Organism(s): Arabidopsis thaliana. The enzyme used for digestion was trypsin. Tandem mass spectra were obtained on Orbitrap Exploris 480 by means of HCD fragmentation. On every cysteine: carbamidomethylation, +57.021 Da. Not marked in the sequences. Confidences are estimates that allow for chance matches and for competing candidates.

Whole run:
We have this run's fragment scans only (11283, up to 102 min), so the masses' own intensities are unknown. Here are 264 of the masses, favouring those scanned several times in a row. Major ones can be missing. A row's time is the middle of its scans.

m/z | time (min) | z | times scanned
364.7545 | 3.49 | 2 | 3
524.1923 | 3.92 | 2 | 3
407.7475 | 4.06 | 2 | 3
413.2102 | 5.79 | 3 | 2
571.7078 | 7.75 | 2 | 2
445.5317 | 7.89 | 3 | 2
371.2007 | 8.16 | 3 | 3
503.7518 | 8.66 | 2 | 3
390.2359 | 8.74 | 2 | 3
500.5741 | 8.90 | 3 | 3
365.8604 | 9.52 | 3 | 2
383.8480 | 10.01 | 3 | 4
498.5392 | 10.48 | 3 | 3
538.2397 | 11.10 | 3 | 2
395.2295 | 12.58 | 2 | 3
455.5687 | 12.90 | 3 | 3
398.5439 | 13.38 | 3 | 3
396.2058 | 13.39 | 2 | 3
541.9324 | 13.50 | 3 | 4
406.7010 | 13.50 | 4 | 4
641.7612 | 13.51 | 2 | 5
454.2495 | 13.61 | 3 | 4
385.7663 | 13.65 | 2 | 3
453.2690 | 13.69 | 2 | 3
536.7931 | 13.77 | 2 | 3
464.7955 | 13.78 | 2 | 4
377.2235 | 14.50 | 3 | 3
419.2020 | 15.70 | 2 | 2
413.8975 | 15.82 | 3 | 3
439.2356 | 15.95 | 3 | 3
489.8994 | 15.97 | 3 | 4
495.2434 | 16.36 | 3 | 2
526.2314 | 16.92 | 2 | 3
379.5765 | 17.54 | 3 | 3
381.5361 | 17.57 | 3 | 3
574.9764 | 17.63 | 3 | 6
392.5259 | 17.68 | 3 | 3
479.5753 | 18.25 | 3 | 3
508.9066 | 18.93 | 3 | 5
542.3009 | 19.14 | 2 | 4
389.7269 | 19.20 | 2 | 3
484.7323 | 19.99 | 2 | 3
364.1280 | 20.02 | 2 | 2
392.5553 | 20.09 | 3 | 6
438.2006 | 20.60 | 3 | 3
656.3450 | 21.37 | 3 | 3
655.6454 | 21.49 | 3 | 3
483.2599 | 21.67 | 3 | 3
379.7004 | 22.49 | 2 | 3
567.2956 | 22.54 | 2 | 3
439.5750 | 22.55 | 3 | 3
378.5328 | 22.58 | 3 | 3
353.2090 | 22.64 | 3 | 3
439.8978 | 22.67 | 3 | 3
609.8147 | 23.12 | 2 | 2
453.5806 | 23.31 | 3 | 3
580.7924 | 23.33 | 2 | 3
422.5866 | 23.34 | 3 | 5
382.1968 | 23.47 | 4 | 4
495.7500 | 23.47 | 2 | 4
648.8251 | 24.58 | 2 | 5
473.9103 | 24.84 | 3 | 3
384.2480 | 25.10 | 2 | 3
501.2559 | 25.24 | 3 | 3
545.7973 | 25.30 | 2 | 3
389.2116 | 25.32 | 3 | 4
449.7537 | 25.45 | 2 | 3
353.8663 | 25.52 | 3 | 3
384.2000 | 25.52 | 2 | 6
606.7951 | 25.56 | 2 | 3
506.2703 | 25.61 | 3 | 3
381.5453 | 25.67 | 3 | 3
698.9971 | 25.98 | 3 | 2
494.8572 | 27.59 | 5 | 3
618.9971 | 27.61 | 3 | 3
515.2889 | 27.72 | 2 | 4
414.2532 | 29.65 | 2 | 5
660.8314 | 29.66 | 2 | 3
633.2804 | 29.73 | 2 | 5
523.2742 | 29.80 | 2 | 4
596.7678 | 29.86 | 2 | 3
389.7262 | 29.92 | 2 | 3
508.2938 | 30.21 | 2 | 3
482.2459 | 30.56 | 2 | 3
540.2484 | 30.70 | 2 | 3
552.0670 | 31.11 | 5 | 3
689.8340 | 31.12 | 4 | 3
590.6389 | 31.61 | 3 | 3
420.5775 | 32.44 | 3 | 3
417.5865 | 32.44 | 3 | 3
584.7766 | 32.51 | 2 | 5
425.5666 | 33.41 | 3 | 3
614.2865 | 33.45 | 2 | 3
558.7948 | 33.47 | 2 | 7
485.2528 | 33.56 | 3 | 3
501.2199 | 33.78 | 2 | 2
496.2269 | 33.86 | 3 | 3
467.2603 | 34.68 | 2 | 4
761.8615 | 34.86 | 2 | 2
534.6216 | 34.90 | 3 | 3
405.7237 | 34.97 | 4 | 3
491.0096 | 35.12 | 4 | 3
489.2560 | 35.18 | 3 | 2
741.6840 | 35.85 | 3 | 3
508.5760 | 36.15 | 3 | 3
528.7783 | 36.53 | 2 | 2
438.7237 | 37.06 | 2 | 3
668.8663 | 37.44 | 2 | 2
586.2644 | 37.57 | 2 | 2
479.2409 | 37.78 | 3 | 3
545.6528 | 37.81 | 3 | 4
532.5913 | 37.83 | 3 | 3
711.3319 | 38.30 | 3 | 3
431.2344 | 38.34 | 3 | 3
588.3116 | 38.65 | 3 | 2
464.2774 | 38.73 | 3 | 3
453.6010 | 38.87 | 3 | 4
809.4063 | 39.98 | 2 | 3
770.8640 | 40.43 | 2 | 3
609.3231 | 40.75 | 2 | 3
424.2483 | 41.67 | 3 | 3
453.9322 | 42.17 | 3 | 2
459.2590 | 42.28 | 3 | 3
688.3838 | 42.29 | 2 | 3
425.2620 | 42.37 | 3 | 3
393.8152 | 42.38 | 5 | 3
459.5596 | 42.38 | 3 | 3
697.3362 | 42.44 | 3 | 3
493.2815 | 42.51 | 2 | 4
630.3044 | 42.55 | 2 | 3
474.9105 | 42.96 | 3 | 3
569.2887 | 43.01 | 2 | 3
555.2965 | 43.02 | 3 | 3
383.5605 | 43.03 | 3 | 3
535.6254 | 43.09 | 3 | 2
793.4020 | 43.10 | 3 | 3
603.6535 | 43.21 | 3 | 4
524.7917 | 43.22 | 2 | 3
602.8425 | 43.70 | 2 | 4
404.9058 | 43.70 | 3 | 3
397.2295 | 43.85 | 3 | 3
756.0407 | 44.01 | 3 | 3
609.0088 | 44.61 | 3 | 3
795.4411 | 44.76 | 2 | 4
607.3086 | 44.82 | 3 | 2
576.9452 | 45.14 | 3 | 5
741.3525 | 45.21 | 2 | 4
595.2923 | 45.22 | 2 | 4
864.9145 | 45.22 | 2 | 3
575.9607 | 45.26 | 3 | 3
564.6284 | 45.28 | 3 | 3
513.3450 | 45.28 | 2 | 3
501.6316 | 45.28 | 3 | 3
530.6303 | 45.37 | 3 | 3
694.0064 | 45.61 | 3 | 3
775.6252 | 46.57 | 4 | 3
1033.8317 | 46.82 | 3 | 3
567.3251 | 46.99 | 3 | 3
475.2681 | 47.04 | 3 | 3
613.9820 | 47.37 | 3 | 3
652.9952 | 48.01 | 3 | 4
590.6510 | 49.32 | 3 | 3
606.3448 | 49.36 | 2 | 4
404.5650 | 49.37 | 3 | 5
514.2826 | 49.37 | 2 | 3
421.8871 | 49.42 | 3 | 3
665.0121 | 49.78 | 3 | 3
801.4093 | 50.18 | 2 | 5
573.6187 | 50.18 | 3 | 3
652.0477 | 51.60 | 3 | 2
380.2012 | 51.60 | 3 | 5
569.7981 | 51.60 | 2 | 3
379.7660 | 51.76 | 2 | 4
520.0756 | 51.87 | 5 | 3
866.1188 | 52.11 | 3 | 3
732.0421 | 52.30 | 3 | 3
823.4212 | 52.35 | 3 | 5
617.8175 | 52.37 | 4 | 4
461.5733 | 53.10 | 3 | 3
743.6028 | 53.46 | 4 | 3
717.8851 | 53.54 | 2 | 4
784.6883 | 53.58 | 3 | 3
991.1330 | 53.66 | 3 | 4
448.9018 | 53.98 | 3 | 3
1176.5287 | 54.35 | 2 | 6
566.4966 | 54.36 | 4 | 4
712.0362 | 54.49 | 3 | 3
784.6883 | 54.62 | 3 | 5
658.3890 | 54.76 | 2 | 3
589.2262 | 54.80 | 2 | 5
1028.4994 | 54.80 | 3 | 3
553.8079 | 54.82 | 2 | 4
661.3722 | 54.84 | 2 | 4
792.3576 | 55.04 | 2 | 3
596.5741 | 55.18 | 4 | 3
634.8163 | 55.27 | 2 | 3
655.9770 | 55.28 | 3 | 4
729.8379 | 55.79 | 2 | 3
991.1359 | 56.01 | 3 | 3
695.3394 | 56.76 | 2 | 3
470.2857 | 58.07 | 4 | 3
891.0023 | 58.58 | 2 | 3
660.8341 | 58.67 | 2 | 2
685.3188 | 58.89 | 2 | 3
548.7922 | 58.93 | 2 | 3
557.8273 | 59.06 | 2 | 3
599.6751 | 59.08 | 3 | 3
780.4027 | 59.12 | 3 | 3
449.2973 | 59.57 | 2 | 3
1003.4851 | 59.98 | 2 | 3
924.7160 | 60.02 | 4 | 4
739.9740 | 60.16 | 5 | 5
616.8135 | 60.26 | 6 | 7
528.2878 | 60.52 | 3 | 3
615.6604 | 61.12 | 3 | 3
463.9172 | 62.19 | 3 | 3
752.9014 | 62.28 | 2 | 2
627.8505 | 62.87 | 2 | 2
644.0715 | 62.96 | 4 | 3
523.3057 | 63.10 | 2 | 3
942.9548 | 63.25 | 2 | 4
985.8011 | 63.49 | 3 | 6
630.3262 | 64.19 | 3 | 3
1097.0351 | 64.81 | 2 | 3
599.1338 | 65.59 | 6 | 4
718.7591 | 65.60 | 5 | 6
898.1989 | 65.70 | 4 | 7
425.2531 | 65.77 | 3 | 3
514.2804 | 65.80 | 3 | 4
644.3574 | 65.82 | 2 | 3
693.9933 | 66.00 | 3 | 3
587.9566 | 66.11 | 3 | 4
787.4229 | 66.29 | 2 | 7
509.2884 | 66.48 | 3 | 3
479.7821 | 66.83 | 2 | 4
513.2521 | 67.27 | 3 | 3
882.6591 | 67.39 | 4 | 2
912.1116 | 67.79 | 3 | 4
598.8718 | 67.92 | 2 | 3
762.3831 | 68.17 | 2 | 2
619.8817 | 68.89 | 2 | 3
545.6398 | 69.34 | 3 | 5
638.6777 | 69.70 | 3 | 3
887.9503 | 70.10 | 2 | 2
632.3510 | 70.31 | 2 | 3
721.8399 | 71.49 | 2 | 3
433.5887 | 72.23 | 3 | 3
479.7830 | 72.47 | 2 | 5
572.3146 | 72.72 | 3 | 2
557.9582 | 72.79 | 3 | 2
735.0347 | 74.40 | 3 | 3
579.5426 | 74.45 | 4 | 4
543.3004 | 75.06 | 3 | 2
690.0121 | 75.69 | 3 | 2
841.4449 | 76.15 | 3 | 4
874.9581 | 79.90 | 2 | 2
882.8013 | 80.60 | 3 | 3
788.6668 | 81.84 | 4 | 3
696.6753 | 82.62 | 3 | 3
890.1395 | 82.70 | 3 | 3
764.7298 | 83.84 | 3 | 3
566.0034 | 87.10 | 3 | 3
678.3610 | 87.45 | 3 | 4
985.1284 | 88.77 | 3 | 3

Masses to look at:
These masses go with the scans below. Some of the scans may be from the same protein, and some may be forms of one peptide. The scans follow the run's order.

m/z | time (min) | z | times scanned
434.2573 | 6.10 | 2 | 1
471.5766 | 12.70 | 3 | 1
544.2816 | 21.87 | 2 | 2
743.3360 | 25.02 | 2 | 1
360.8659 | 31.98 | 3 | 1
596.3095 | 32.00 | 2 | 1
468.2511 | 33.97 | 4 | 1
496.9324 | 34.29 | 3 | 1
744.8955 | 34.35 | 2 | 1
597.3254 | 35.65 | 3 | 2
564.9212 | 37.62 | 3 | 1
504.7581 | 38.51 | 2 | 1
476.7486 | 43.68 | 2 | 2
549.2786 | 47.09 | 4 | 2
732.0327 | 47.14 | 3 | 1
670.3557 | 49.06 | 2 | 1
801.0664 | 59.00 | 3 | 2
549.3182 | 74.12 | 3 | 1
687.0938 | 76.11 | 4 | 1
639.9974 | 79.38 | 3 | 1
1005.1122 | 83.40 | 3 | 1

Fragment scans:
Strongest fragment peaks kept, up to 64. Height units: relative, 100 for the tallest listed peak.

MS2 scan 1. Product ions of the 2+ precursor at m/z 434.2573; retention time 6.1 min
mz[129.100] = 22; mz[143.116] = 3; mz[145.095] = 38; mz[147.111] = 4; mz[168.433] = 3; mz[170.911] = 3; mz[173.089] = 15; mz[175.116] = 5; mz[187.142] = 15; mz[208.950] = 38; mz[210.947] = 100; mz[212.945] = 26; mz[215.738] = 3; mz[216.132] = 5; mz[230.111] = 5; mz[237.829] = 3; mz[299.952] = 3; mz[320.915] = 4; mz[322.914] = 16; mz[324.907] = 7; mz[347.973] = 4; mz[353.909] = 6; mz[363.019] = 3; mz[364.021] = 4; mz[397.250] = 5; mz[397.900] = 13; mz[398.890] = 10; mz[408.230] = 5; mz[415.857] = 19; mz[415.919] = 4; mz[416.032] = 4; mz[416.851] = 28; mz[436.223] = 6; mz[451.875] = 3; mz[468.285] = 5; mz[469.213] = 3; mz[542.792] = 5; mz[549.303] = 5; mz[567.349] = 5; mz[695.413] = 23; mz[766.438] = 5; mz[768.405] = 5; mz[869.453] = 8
Matches:
- TAGAVAHLK: 99%
Protein: T-complex protein 1 subunit theta (CCT8, Q94K05)
Peaks accounted for:
y1-H2O 129.10
a2 145.10
y1 147.11
b2 173.09
b3 230.11
y3 397.25
y4 468.29
y5 567.35
y7 695.41
y8 766.44

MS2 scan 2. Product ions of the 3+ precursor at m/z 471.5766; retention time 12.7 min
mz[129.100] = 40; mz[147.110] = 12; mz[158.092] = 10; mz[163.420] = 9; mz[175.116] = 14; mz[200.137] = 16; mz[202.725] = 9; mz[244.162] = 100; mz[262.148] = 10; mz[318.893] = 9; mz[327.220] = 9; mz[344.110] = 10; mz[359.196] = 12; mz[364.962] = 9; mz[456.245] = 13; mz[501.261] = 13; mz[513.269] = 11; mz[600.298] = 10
Matches:
- KLDGSPNTSGPPSR: 90%
Protein: Uncharacterized protein F14P22.230 (F14P22.230, Q9M2F3)
Peaks accounted for:
y1-NH3 158.09
y1 175.12
y2 262.15
y3 359.20
y4 456.25
b5 501.26
y5 513.27
y6 600.30

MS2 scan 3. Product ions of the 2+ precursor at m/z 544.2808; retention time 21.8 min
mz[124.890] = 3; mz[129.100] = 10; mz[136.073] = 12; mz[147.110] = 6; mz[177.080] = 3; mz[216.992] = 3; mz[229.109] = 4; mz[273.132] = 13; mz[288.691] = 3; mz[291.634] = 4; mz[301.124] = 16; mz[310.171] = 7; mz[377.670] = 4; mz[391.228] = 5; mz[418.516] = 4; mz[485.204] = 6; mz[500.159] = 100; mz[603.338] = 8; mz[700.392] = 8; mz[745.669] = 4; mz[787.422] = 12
Matches:
- HYSPPPVYK: 99%
Protein: Extensin-1 (EXT1, Q38913)
Peaks accounted for:
y1-H2O 129.10
immonium Y 136.07
y1 147.11
a2 273.13
b5 2+ 291.63
b2 301.12
y2 310.17
y3-H2O 391.23
b4 485.20
y5 603.34
y6 700.39
y7 787.42

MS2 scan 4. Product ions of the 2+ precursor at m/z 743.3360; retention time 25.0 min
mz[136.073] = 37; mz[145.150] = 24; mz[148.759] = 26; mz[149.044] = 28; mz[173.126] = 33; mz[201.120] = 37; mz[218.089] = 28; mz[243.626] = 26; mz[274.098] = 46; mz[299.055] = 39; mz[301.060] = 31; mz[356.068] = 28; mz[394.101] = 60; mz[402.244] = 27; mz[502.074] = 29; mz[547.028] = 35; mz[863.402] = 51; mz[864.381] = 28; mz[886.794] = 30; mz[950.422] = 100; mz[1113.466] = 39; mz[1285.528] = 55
Matches:
- VTGDYSCTAEVQR: 90%
Protein: Probable pectin methylesterase CGR2 (CGR2, Q9M2Y6)
Peaks accounted for:
immonium Y 136.07
a2 173.13
b2 201.12
internal-TGD 274.10
y3 402.24
y7 863.40
y8 950.42
y11 1285.53

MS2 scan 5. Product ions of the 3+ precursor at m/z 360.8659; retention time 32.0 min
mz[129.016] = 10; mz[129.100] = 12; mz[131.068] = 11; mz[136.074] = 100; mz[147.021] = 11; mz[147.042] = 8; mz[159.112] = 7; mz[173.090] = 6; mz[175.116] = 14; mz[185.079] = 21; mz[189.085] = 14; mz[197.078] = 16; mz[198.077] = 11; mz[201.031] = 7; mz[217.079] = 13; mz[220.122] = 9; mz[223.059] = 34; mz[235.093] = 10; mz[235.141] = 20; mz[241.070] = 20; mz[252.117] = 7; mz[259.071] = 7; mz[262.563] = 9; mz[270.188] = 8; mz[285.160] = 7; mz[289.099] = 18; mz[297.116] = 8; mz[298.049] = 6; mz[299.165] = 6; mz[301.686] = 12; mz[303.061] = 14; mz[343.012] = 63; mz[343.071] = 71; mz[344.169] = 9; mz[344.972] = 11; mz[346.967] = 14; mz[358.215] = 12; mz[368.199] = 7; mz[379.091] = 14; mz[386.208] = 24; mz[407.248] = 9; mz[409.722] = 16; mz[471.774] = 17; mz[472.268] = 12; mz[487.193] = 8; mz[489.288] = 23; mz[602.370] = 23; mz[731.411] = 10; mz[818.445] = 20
Matches:
- YVSELWRK: 99%
Protein: Large ribosomal subunit protein eL15z (RPL15A, O23515) (or a close relative)
Peaks accounted for:
y1-H2O 129.10
immonium Y 136.07
a2 235.14
y4 2+ 301.69
y6 2+ 409.72
y3 489.29
y4 602.37
y5 731.41
y6 818.45

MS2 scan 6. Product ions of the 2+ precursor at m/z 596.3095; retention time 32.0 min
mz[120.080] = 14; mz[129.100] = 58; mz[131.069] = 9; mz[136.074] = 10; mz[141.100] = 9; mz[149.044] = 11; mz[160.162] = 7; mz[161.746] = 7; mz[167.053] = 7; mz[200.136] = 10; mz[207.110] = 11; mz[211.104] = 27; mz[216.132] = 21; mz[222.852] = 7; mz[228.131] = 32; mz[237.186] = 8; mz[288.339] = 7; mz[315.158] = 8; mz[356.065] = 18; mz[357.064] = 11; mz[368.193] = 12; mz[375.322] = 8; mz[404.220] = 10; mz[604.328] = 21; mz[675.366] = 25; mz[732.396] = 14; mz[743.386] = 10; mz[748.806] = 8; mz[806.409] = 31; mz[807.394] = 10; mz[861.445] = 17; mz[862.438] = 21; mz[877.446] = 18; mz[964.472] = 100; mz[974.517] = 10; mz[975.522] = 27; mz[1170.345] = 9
Matches:
- VQSAMASIAASR: 90%
Protein: Nascent polypeptide-associated complex subunit alpha-like UBA domain-containing protein (At3g06610, A0A384KCV4)
Peaks accounted for:
a2 200.14
b2-NH3 211.10
b2 228.13
b4-H2O 368.19
y4 404.22
y6 604.33
y7 675.37
y8 806.41
y9 877.45
y10 964.47

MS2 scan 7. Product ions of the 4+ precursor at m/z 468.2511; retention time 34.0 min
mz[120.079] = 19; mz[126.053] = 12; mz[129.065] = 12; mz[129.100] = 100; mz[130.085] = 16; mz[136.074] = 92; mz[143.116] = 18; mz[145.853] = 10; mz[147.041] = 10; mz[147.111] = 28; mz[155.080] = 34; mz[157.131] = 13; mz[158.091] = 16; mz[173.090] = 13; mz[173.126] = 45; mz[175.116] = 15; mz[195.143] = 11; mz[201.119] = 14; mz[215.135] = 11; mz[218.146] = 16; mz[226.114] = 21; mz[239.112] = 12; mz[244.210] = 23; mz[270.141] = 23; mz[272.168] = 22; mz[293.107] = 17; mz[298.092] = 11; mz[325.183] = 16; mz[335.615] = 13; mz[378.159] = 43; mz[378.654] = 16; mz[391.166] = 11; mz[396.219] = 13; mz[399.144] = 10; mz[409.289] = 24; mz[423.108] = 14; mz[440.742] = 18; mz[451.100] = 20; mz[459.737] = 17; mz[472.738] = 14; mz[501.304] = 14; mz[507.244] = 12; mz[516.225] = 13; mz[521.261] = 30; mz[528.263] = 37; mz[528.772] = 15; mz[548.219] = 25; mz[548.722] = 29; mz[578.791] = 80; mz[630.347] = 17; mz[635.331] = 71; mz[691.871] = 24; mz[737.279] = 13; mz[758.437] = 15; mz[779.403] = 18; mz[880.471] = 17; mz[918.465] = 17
Matches:
- EAISSIITHCKETKPR: 99%
Protein: Large ribosomal subunit protein uL1x (RPL10AC, P59231)
Peaks accounted for:
y1-NH3 158.09
a2 173.09
y1 175.12
y2 272.17
y7 2+ 459.74
y4 501.30
y8 2+ 528.26
y9 2+ 578.79
y5 630.35
y10 2+ 635.33
y11 2+ 691.87
y6 758.44
y7 918.47

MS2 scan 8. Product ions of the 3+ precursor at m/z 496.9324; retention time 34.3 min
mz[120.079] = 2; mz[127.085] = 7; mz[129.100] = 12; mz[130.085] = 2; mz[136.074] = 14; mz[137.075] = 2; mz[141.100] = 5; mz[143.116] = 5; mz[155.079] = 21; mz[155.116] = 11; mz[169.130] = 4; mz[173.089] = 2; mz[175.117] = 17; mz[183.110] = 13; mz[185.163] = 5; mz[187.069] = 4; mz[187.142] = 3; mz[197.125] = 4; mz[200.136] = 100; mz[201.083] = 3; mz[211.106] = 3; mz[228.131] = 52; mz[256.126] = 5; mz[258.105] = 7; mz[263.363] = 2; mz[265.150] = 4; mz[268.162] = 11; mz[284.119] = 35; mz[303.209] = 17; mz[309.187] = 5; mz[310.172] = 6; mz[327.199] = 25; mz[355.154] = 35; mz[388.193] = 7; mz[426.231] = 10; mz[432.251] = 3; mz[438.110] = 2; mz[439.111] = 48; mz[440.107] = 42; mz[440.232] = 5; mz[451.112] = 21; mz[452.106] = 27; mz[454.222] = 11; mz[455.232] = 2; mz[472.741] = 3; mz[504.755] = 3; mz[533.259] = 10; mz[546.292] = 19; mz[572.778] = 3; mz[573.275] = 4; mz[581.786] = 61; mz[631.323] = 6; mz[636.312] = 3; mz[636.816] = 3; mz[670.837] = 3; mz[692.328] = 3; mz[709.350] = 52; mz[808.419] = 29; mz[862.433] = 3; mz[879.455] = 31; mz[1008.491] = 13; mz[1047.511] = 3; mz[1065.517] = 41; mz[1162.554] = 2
Matches:
- NLVPGEAVYNEKR: 99%
Protein: rRNA 2'-O-methyltransferase fibrillarin 2 (FIB2, Q94AH9) (or a close relative)
Peaks accounted for:
internal-PG-CO 127.09
immonium Y 136.07
immonium Y M+1 137.08
internal-PG 155.08
internal-VP-CO 169.13
internal-EA-CO 173.09
y1 175.12
internal-GE 187.07
internal-VP 197.13
a2 200.14
internal-EA 201.08
b2-NH3 211.11
b2 228.13
internal-GEA 258.11
internal-PGE 284.12
y2 303.21
b3-H2O 309.19
b3-NH3 310.17
b3 327.20
internal-PGEA 355.15
y10 3+ 388.19
y3 432.25
y7 2+ 440.23
internal-PGEAV 454.22
y8 2+ 504.76
y9 2+ 533.26
y4 546.29
y10-H2O 2+ 572.78
y10-NH3 2+ 573.28
y10 2+ 581.79
y11 2+ 631.32
y5-NH3 692.33
y5 709.35
y6 808.42
y7-NH3 862.43
y7 879.46
y8 1008.49
y9-H2O 1047.51
y9 1065.52

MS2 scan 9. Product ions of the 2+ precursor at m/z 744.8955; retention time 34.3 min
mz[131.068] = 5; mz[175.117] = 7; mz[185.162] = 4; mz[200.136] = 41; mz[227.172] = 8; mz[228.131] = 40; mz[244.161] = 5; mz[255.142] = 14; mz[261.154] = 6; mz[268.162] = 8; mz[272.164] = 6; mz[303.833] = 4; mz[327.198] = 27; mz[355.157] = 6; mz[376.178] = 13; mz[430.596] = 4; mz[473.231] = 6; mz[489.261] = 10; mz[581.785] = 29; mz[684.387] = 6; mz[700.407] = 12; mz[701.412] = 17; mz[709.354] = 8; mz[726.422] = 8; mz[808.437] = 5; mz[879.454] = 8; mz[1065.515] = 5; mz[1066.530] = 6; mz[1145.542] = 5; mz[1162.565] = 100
Same neutral mass as scan 8, at another charge and at about the same time. The peaks in common include scan 8's b2, b3, y1, y5, y7, y9 and y10 2+.
Matches:
- NLVPGEAVYNEKR: 99%
Protein: rRNA 2'-O-methyltransferase fibrillarin 2 (FIB2, Q94AH9) (or a close relative)
Peaks accounted for:
y1 175.12
a2 200.14
b2 228.13
b3 327.20
internal-PGEA 355.16
y10 2+ 581.79
y5 709.35
y7 879.45
y9 1065.52
y10-NH3 1145.54
y10 1162.57

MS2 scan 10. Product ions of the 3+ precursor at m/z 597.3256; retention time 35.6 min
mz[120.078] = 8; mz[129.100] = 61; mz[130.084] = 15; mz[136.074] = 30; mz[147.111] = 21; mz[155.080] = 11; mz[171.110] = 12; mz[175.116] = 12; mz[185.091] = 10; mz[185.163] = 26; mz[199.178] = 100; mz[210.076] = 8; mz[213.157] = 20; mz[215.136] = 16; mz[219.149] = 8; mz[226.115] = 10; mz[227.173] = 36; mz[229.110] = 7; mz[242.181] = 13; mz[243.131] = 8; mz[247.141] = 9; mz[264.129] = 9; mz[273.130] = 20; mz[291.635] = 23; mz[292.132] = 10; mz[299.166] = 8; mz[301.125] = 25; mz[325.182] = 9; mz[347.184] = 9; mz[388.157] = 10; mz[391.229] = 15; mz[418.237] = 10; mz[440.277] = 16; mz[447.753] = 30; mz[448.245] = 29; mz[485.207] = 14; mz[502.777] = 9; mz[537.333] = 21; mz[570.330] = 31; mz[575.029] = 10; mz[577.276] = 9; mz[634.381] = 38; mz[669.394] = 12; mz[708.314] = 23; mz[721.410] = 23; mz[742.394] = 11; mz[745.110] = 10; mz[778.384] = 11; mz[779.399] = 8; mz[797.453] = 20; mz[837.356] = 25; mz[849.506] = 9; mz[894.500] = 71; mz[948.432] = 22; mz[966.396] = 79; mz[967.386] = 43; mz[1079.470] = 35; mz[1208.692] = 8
Compared with scan 3, this peptide measures about 702.41 Da heavier. Shared peaks include that scan's b2, b4, b5 2+ and y1.
Matches:
- HYSPPPVYKSPPPPVK: 99%
Protein: Extensin-1 (EXT1, Q38913)
Peaks accounted for:
y1-H2O 129.10
y1-NH3 130.08
immonium Y 136.07
y1 147.11
a2 273.13
b5 2+ 291.64
b2 301.13
b3 388.16
internal-VYK 391.23
y4 440.28
b4 485.21
y5 537.33
y6 634.38
y7 721.41
b7 778.38
y8 849.51
y11 1208.69
Looks chimeric with: ILEEMETAEK, charge 2, m/z 596.79; its peaks: b2 227.17, y5 577.28, y6 708.31, y7 837.36, y8 966.40

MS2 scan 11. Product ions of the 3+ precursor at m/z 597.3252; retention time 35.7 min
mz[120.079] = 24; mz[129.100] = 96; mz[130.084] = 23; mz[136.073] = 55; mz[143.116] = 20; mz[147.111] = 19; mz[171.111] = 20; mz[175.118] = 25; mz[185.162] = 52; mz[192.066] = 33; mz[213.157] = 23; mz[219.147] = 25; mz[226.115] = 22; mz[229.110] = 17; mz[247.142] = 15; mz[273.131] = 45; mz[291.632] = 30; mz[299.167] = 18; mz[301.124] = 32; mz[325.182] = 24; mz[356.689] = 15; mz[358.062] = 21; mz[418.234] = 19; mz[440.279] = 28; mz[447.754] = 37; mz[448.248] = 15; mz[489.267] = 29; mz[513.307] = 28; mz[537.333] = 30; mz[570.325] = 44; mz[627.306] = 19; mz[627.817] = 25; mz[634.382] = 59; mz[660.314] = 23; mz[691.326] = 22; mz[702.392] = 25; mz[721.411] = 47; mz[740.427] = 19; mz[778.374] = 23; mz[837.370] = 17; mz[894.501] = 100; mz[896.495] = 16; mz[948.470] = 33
Same precursor as scan 10 and at about the same time. Recurring here: that scan's b2, b5 2+, b7, y1, y4, y5, y6 and y7.
Matches:
- HYSPPPVYKSPPPPVK: 99%
Protein: Extensin-1 (EXT1, Q38913)
Peaks accounted for:
y1-H2O 129.10
y1-NH3 130.08
immonium Y 136.07
y1 147.11
a2 273.13
b5 2+ 291.63
b2 301.12
y4 440.28
y5 537.33
b11 2+ 627.31
y6 634.38
y7 721.41
b7 778.37

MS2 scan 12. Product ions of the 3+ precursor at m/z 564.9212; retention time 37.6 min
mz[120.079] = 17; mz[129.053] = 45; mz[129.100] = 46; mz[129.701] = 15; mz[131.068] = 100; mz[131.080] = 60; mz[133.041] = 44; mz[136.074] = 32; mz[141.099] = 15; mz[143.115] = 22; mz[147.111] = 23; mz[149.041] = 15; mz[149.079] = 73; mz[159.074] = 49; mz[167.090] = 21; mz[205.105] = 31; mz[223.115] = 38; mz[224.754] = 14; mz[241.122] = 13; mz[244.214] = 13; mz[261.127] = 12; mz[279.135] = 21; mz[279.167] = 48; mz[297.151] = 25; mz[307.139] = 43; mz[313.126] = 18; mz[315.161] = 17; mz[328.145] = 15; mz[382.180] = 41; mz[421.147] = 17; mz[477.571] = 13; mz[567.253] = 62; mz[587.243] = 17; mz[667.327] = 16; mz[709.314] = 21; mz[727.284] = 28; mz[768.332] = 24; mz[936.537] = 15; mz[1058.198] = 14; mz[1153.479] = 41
Matches:
- GTPFHPTEVCPYCK: 90%
Protein: EID1-like F-box protein 2 (EDL2, Q9FLZ8)
Peaks accounted for:
immonium F 120.08
y1-H2O 129.10
a2 131.08
immonium C(cam) 133.04
immonium Y 136.07
y1 147.11
b2 159.07
y2 307.14
internal-PTE 328.15
internal-PFH 382.18
internal-CPY 421.15
y4 567.25
internal-PTEVC 587.24
y5 727.28
y9 1153.48

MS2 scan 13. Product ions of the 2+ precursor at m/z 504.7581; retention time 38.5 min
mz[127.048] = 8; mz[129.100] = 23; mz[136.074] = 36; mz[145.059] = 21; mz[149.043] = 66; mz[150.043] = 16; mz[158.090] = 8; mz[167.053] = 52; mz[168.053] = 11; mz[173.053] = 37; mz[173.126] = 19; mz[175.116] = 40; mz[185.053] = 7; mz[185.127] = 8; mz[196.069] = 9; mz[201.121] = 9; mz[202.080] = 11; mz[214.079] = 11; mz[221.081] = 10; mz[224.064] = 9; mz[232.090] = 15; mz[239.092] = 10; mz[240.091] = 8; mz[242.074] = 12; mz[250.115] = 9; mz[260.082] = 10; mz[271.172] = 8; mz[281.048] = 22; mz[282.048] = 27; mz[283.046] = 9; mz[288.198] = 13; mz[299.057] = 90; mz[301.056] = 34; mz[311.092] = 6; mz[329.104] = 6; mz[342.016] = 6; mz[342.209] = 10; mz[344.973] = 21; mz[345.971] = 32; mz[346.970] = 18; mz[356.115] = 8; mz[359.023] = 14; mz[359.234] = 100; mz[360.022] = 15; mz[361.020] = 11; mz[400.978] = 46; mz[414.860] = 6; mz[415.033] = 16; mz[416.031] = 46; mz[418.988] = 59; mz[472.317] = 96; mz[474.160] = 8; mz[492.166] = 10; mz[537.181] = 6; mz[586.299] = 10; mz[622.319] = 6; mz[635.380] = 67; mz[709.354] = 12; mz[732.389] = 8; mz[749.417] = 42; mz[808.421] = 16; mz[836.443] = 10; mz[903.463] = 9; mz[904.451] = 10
Matches:
- DGSNYIALR: 99%
Protein: 20 kDa chaperonin, chloroplastic (CPN20, O65282)
Peaks accounted for:
immonium Y 136.07
a2 145.06
y1-NH3 158.09
b2 173.05
y1 175.12
a3 232.09
b3-H2O 242.07
b3 260.08
y2-NH3 271.17
y2 288.20
y3-NH3 342.21
b4-H2O 356.12
y3 359.23
y4 472.32
b5 537.18
y5 635.38
y6-NH3 732.39
y6 749.42
y7 836.44

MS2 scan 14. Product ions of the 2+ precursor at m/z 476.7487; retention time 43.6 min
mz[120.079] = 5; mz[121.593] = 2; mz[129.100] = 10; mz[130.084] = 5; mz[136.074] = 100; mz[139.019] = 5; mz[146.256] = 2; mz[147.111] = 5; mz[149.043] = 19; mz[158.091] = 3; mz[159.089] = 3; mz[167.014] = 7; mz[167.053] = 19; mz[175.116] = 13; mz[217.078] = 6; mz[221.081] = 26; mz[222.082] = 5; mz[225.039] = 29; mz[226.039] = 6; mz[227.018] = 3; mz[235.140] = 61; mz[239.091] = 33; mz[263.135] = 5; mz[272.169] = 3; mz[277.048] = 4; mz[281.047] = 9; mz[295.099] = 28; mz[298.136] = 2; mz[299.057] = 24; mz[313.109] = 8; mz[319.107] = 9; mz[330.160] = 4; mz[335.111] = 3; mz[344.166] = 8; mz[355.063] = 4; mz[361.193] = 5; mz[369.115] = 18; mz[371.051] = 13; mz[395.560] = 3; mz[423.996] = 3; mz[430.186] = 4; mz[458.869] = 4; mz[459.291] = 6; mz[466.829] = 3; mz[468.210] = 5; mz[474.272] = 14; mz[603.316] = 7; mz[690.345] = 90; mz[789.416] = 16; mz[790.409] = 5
Relative to scan 5, this peptide measures about 128.09 Da lighter. Shifted by that mass: scan 5's y3 to 361.19 (y2 here), y4 to 474.27 (y3 here), y5 to 603.32 (y4 here), y6 to 690.35 (y5 here).
Matches:
- YVSELWR: 99%
Protein: Large ribosomal subunit protein eL15z (RPL15A, O23515) (or a close relative)
Peaks accounted for:
immonium Y 136.07
y1-NH3 158.09
immonium W 159.09
y1 175.12
internal-SE 217.08
a2 235.14
b2 263.14
internal-SEL 330.16
y2-NH3 344.17
y2 361.19
y3 474.27
y4 603.32
y5 690.35
y6 789.42

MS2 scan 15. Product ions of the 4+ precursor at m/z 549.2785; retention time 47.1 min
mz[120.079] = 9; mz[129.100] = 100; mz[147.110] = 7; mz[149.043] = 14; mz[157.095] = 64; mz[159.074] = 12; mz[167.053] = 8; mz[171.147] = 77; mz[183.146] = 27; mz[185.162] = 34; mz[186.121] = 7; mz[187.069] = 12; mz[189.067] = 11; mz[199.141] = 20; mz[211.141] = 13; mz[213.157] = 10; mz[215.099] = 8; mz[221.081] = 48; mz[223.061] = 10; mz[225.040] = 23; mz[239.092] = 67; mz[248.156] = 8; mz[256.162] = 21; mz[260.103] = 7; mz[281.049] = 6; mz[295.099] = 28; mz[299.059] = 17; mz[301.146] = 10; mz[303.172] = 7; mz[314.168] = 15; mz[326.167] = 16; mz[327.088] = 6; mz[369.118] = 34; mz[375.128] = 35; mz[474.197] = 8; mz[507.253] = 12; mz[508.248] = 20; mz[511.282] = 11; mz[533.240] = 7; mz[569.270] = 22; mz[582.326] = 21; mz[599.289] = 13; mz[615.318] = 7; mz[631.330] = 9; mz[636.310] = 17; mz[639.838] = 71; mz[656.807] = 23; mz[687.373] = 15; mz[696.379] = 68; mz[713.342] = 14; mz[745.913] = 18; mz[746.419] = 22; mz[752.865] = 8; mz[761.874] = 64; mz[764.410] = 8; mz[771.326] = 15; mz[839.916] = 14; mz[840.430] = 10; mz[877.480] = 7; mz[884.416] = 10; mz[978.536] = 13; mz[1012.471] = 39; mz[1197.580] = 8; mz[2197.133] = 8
Matches:
- VVDAMGVPIDGKGALSDHEQR: 99%
Protein: ATP synthase subunit alpha, mitochondrial (ATPA, P92549)
Peaks accounted for:
a2 171.15
b2 199.14
internal-AMG 260.10
internal-DGK 301.15
y2 303.17
b3 314.17
internal-PID 326.17
internal-DAMG 375.13
y14 3+ 508.25
internal-PIDGK 511.28
y4 569.27
y11 2+ 599.29
y12 2+ 656.81
y13 2+ 713.34
y14-H2O 2+ 752.87
y14 2+ 761.87
y6 771.33
y16 2+ 839.92
y7 884.42
y9 1012.47
y11 1197.58

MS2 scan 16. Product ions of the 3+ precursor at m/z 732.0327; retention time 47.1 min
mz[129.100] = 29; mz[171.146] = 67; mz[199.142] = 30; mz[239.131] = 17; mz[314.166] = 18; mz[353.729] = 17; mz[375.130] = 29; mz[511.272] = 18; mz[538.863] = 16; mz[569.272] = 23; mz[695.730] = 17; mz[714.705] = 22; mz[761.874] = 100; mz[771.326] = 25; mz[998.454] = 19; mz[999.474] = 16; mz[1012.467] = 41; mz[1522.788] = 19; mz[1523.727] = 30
The same neutral mass as scan 15, in a different charge state and at about the same time. The peaks in common include scan 15's b2, b3, y4, y6, y9 and y14 2+.
Matches:
- VVDAMGVPIDGKGALSDHEQR: 90%
Protein: ATP synthase subunit alpha, mitochondrial (ATPA, P92549)
Peaks accounted for:
a2 171.15
b2 199.14
b3 314.17
internal-DAMG 375.13
y4 569.27
y14 2+ 761.87
y6 771.33
y9 1012.47

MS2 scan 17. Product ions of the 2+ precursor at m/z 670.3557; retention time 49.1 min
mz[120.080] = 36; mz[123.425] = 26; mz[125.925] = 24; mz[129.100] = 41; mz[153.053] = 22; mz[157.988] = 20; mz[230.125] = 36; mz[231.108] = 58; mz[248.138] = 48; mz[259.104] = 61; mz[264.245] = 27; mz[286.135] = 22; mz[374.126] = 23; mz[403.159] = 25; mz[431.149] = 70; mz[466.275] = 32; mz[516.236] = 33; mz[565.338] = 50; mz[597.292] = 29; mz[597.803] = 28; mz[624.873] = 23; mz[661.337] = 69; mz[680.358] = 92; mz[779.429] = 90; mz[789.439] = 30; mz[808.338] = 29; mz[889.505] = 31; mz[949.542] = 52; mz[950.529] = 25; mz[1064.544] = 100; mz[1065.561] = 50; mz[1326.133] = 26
Matches: no confident match

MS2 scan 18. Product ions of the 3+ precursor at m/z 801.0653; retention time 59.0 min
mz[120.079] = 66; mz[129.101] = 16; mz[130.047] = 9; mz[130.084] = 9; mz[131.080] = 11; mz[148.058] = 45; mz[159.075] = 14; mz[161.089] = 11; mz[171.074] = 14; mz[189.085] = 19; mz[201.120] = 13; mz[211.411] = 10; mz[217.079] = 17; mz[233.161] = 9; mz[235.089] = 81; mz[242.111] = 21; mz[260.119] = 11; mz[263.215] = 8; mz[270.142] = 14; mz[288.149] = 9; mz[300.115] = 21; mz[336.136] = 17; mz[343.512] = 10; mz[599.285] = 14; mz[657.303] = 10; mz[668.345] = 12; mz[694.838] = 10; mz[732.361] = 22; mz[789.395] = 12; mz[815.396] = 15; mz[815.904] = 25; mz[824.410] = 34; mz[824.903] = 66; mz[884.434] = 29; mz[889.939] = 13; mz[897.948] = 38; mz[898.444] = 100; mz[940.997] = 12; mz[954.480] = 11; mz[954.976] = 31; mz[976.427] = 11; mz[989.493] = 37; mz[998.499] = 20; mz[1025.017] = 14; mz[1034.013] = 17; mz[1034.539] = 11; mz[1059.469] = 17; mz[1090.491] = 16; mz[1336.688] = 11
Matches:
- FLSNHGPLANRQPGSAFISATSE: 90%
Protein: Large ribosomal subunit protein uL16x (RPL10C, Q93W22)
Peaks accounted for:
immonium F 120.08
y1-H2O 130.05
internal-SA-CO 131.08
y1 148.06
internal-SA 159.08
internal-TS-CO 161.09
internal-TS-H2O 171.07
internal-TS 189.09
internal-LS 201.12
y2-H2O 217.08
a2 233.16
y2 235.09
internal-PGS 242.11
internal-SAT 260.12
y3 336.14
b5 599.29
b12 2+ 668.35
b16-H2O 2+ 815.40
b16-NH3 2+ 815.90
b16 2+ 824.41
y16 2+ 824.90
b17 2+ 897.95
b18 2+ 954.48
b19-NH3 2+ 989.49
b20-NH3 2+ 1025.02

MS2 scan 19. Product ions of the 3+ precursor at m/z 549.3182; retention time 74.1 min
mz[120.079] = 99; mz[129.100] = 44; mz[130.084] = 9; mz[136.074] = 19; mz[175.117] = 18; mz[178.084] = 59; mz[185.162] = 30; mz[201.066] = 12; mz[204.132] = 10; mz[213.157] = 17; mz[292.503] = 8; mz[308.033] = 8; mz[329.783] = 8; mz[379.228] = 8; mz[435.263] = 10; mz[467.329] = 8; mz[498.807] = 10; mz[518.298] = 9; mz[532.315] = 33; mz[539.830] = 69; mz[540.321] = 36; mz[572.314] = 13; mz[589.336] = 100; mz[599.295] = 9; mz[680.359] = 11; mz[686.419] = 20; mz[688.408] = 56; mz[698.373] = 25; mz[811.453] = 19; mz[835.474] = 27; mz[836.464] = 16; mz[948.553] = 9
Matches:
- VLNDKQIFVGPFLR: 99%
Protein: Polyadenylate-binding protein 4 (PAB4, O22173)
Peaks accounted for:
immonium F 120.08
y1 175.12
a2 185.16
b2 213.16
y3 435.26
y4 532.32
y5-NH3 572.31
y5 589.34
b6-H2O 680.36
y6 688.41
b6 698.37
b7 811.45
y7 835.47
y8 948.55

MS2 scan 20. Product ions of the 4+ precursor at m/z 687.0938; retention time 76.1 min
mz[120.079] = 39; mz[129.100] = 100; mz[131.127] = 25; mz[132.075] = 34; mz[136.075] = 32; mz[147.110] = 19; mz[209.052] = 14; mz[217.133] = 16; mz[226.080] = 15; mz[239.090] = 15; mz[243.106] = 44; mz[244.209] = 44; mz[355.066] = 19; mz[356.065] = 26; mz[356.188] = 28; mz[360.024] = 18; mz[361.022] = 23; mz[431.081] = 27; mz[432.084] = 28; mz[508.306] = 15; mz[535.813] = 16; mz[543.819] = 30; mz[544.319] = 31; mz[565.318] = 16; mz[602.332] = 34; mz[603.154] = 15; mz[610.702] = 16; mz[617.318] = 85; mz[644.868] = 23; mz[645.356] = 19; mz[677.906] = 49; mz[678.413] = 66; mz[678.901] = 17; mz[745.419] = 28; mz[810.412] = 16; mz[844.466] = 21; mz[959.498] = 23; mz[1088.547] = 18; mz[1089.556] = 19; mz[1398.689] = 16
Matches:
- NQLMESLKAEGEDVIEDVKPTGQSK: 90%
Protein: Coatomer subunit delta (At5g05010, Q93Y22)
Peaks accounted for:
y1-H2O 129.10
y1 147.11
b2-NH3 226.08
b2 243.11
b3 356.19
y6 617.32
y7 745.42
y9 959.50
y10 1088.55
y10 M+1 1089.56
y13-NH3 1398.69

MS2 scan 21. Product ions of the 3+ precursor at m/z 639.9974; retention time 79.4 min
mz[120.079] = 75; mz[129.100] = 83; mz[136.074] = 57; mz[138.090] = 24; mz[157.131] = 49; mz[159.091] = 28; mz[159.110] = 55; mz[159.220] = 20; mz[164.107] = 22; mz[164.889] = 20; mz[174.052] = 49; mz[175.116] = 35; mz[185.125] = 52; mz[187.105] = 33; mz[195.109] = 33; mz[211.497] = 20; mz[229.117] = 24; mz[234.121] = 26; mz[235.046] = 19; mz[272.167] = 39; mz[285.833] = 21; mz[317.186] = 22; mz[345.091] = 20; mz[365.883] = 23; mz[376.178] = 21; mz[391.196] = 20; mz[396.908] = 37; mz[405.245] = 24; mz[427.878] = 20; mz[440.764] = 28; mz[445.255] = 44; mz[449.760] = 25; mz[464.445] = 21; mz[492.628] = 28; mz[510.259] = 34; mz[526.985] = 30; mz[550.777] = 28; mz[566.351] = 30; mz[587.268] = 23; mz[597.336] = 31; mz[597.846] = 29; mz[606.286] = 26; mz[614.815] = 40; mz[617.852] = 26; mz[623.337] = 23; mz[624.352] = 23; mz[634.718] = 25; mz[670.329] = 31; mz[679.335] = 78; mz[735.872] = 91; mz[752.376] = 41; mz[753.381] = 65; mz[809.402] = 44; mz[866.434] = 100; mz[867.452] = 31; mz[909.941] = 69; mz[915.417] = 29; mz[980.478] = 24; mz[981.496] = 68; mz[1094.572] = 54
Matches:
- VSNFLEQAAEGLVDGGRR: 90%
Protein: Cycloartenol-C-24-methyltransferase (SMT1, Q9LM02)
Peaks accounted for:
immonium F 120.08
a2 159.11
y1 175.12
b2 187.11
y4 445.26
y11 2+ 550.78
y12 2+ 614.82
y13-H2O 2+ 670.33
y13 2+ 679.34
y14 2+ 735.87
y15 2+ 809.40
y16 2+ 866.43
y17 2+ 909.94

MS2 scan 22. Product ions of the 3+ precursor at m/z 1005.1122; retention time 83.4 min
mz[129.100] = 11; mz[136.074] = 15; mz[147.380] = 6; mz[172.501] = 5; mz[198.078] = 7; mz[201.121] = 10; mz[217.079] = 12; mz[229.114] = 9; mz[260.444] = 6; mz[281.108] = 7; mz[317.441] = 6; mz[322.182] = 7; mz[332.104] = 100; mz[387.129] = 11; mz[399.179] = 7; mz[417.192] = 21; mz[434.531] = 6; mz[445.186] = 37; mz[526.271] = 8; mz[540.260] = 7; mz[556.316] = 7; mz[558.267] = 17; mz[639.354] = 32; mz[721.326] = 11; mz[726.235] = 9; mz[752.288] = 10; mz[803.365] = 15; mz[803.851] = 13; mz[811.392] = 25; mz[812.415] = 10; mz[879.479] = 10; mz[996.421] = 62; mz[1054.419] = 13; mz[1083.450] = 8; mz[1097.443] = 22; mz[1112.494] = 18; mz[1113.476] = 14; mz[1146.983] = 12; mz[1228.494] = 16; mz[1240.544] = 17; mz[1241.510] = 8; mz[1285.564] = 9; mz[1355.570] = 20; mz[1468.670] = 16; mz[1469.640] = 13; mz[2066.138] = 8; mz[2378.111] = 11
Matches:
- TDDILYVSDPCEHLDQGEDGDLGFFR: 99%
Protein: EID1-like F-box protein 2 (EDL2, Q9FLZ8)
Peaks accounted for:
immonium Y 136.07
internal-DI-CO 201.12
b2 217.08
internal-DI 229.11
y2 322.18
b3 332.10
internal-PCE 387.13
a4 417.19
b4 445.19
y4 526.27
b5-H2O 540.26
b5 558.27
y5 639.35
b6 721.33
y14 2+ 803.37
y7 811.39
y17 2+ 996.42
y19 2+ 1097.44
y10 1112.49
y20 2+ 1146.98
y21 2+ 1228.49
y11 1240.54
y12 1355.57
y13 1468.67

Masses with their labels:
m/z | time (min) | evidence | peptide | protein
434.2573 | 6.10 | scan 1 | TAGAVAHLK | CCT8
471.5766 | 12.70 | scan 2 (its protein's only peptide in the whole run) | KLDGSPNTSGPPSR | F14P22.230 (rests on one peptide)
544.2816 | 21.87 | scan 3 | HYSPPPVYK | EXT1
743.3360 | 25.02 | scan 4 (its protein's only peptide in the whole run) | VTGDYSCTAEVQR | CGR2 (rests on one peptide)
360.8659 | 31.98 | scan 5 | YVSELWRK | RPL15A (or a close relative)
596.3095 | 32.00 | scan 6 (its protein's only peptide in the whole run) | VQSAMASIAASR | Nascent polypeptide-associated complex subunit alpha-like UBA domain-containing protein (A0A384KCV4) (rests on one peptide)
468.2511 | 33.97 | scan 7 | EAISSIITHCKETKPR | RPL10AC
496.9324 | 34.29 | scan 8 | NLVPGEAVYNEKR | FIB2 (or a close relative)
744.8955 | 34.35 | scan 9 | NLVPGEAVYNEKR | FIB2 (or a close relative)
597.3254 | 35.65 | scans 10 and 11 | HYSPPPVYKSPPPPVK | EXT1
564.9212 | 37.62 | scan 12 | GTPFHPTEVCPYCK | EDL2
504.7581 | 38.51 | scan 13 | DGSNYIALR | CPN20
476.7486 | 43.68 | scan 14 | YVSELWR | RPL15A (or a close relative)
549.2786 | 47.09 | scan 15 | VVDAMGVPIDGKGALSDHEQR | ATPA
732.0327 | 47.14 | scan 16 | VVDAMGVPIDGKGALSDHEQR | ATPA
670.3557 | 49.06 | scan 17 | not assigned | -
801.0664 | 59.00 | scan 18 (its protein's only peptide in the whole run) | FLSNHGPLANRQPGSAFISATSE | RPL10C (rests on one peptide)
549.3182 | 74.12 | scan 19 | VLNDKQIFVGPFLR | PAB4
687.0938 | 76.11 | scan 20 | NQLMESLKAEGEDVIEDVKPTGQSK | At5g05010
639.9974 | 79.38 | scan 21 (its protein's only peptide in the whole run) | VSNFLEQAAEGLVDGGRR | SMT1 (rests on one peptide)
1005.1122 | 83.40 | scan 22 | TDDILYVSDPCEHLDQGEDGDLGFFR | EDL2

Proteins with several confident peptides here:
- Scans 3, 10 and 11: 2 peptides of Extensin-1 (EXT1, Q38913). These scans cover residues 32-47 of its 373 residues.
- Scans 5 and 14: 2 peptides of Large ribosomal subunit protein eL15z (RPL15A, O23515). These scans cover residues 6-13 of its 204 residues. Each could also come from a close relative.
- Scans 12 and 22: 2 peptides of EID1-like F-box protein 2 (EDL2, Q9FLZ8). These scans cover residues 136-161 and 180-193 of its 249 residues.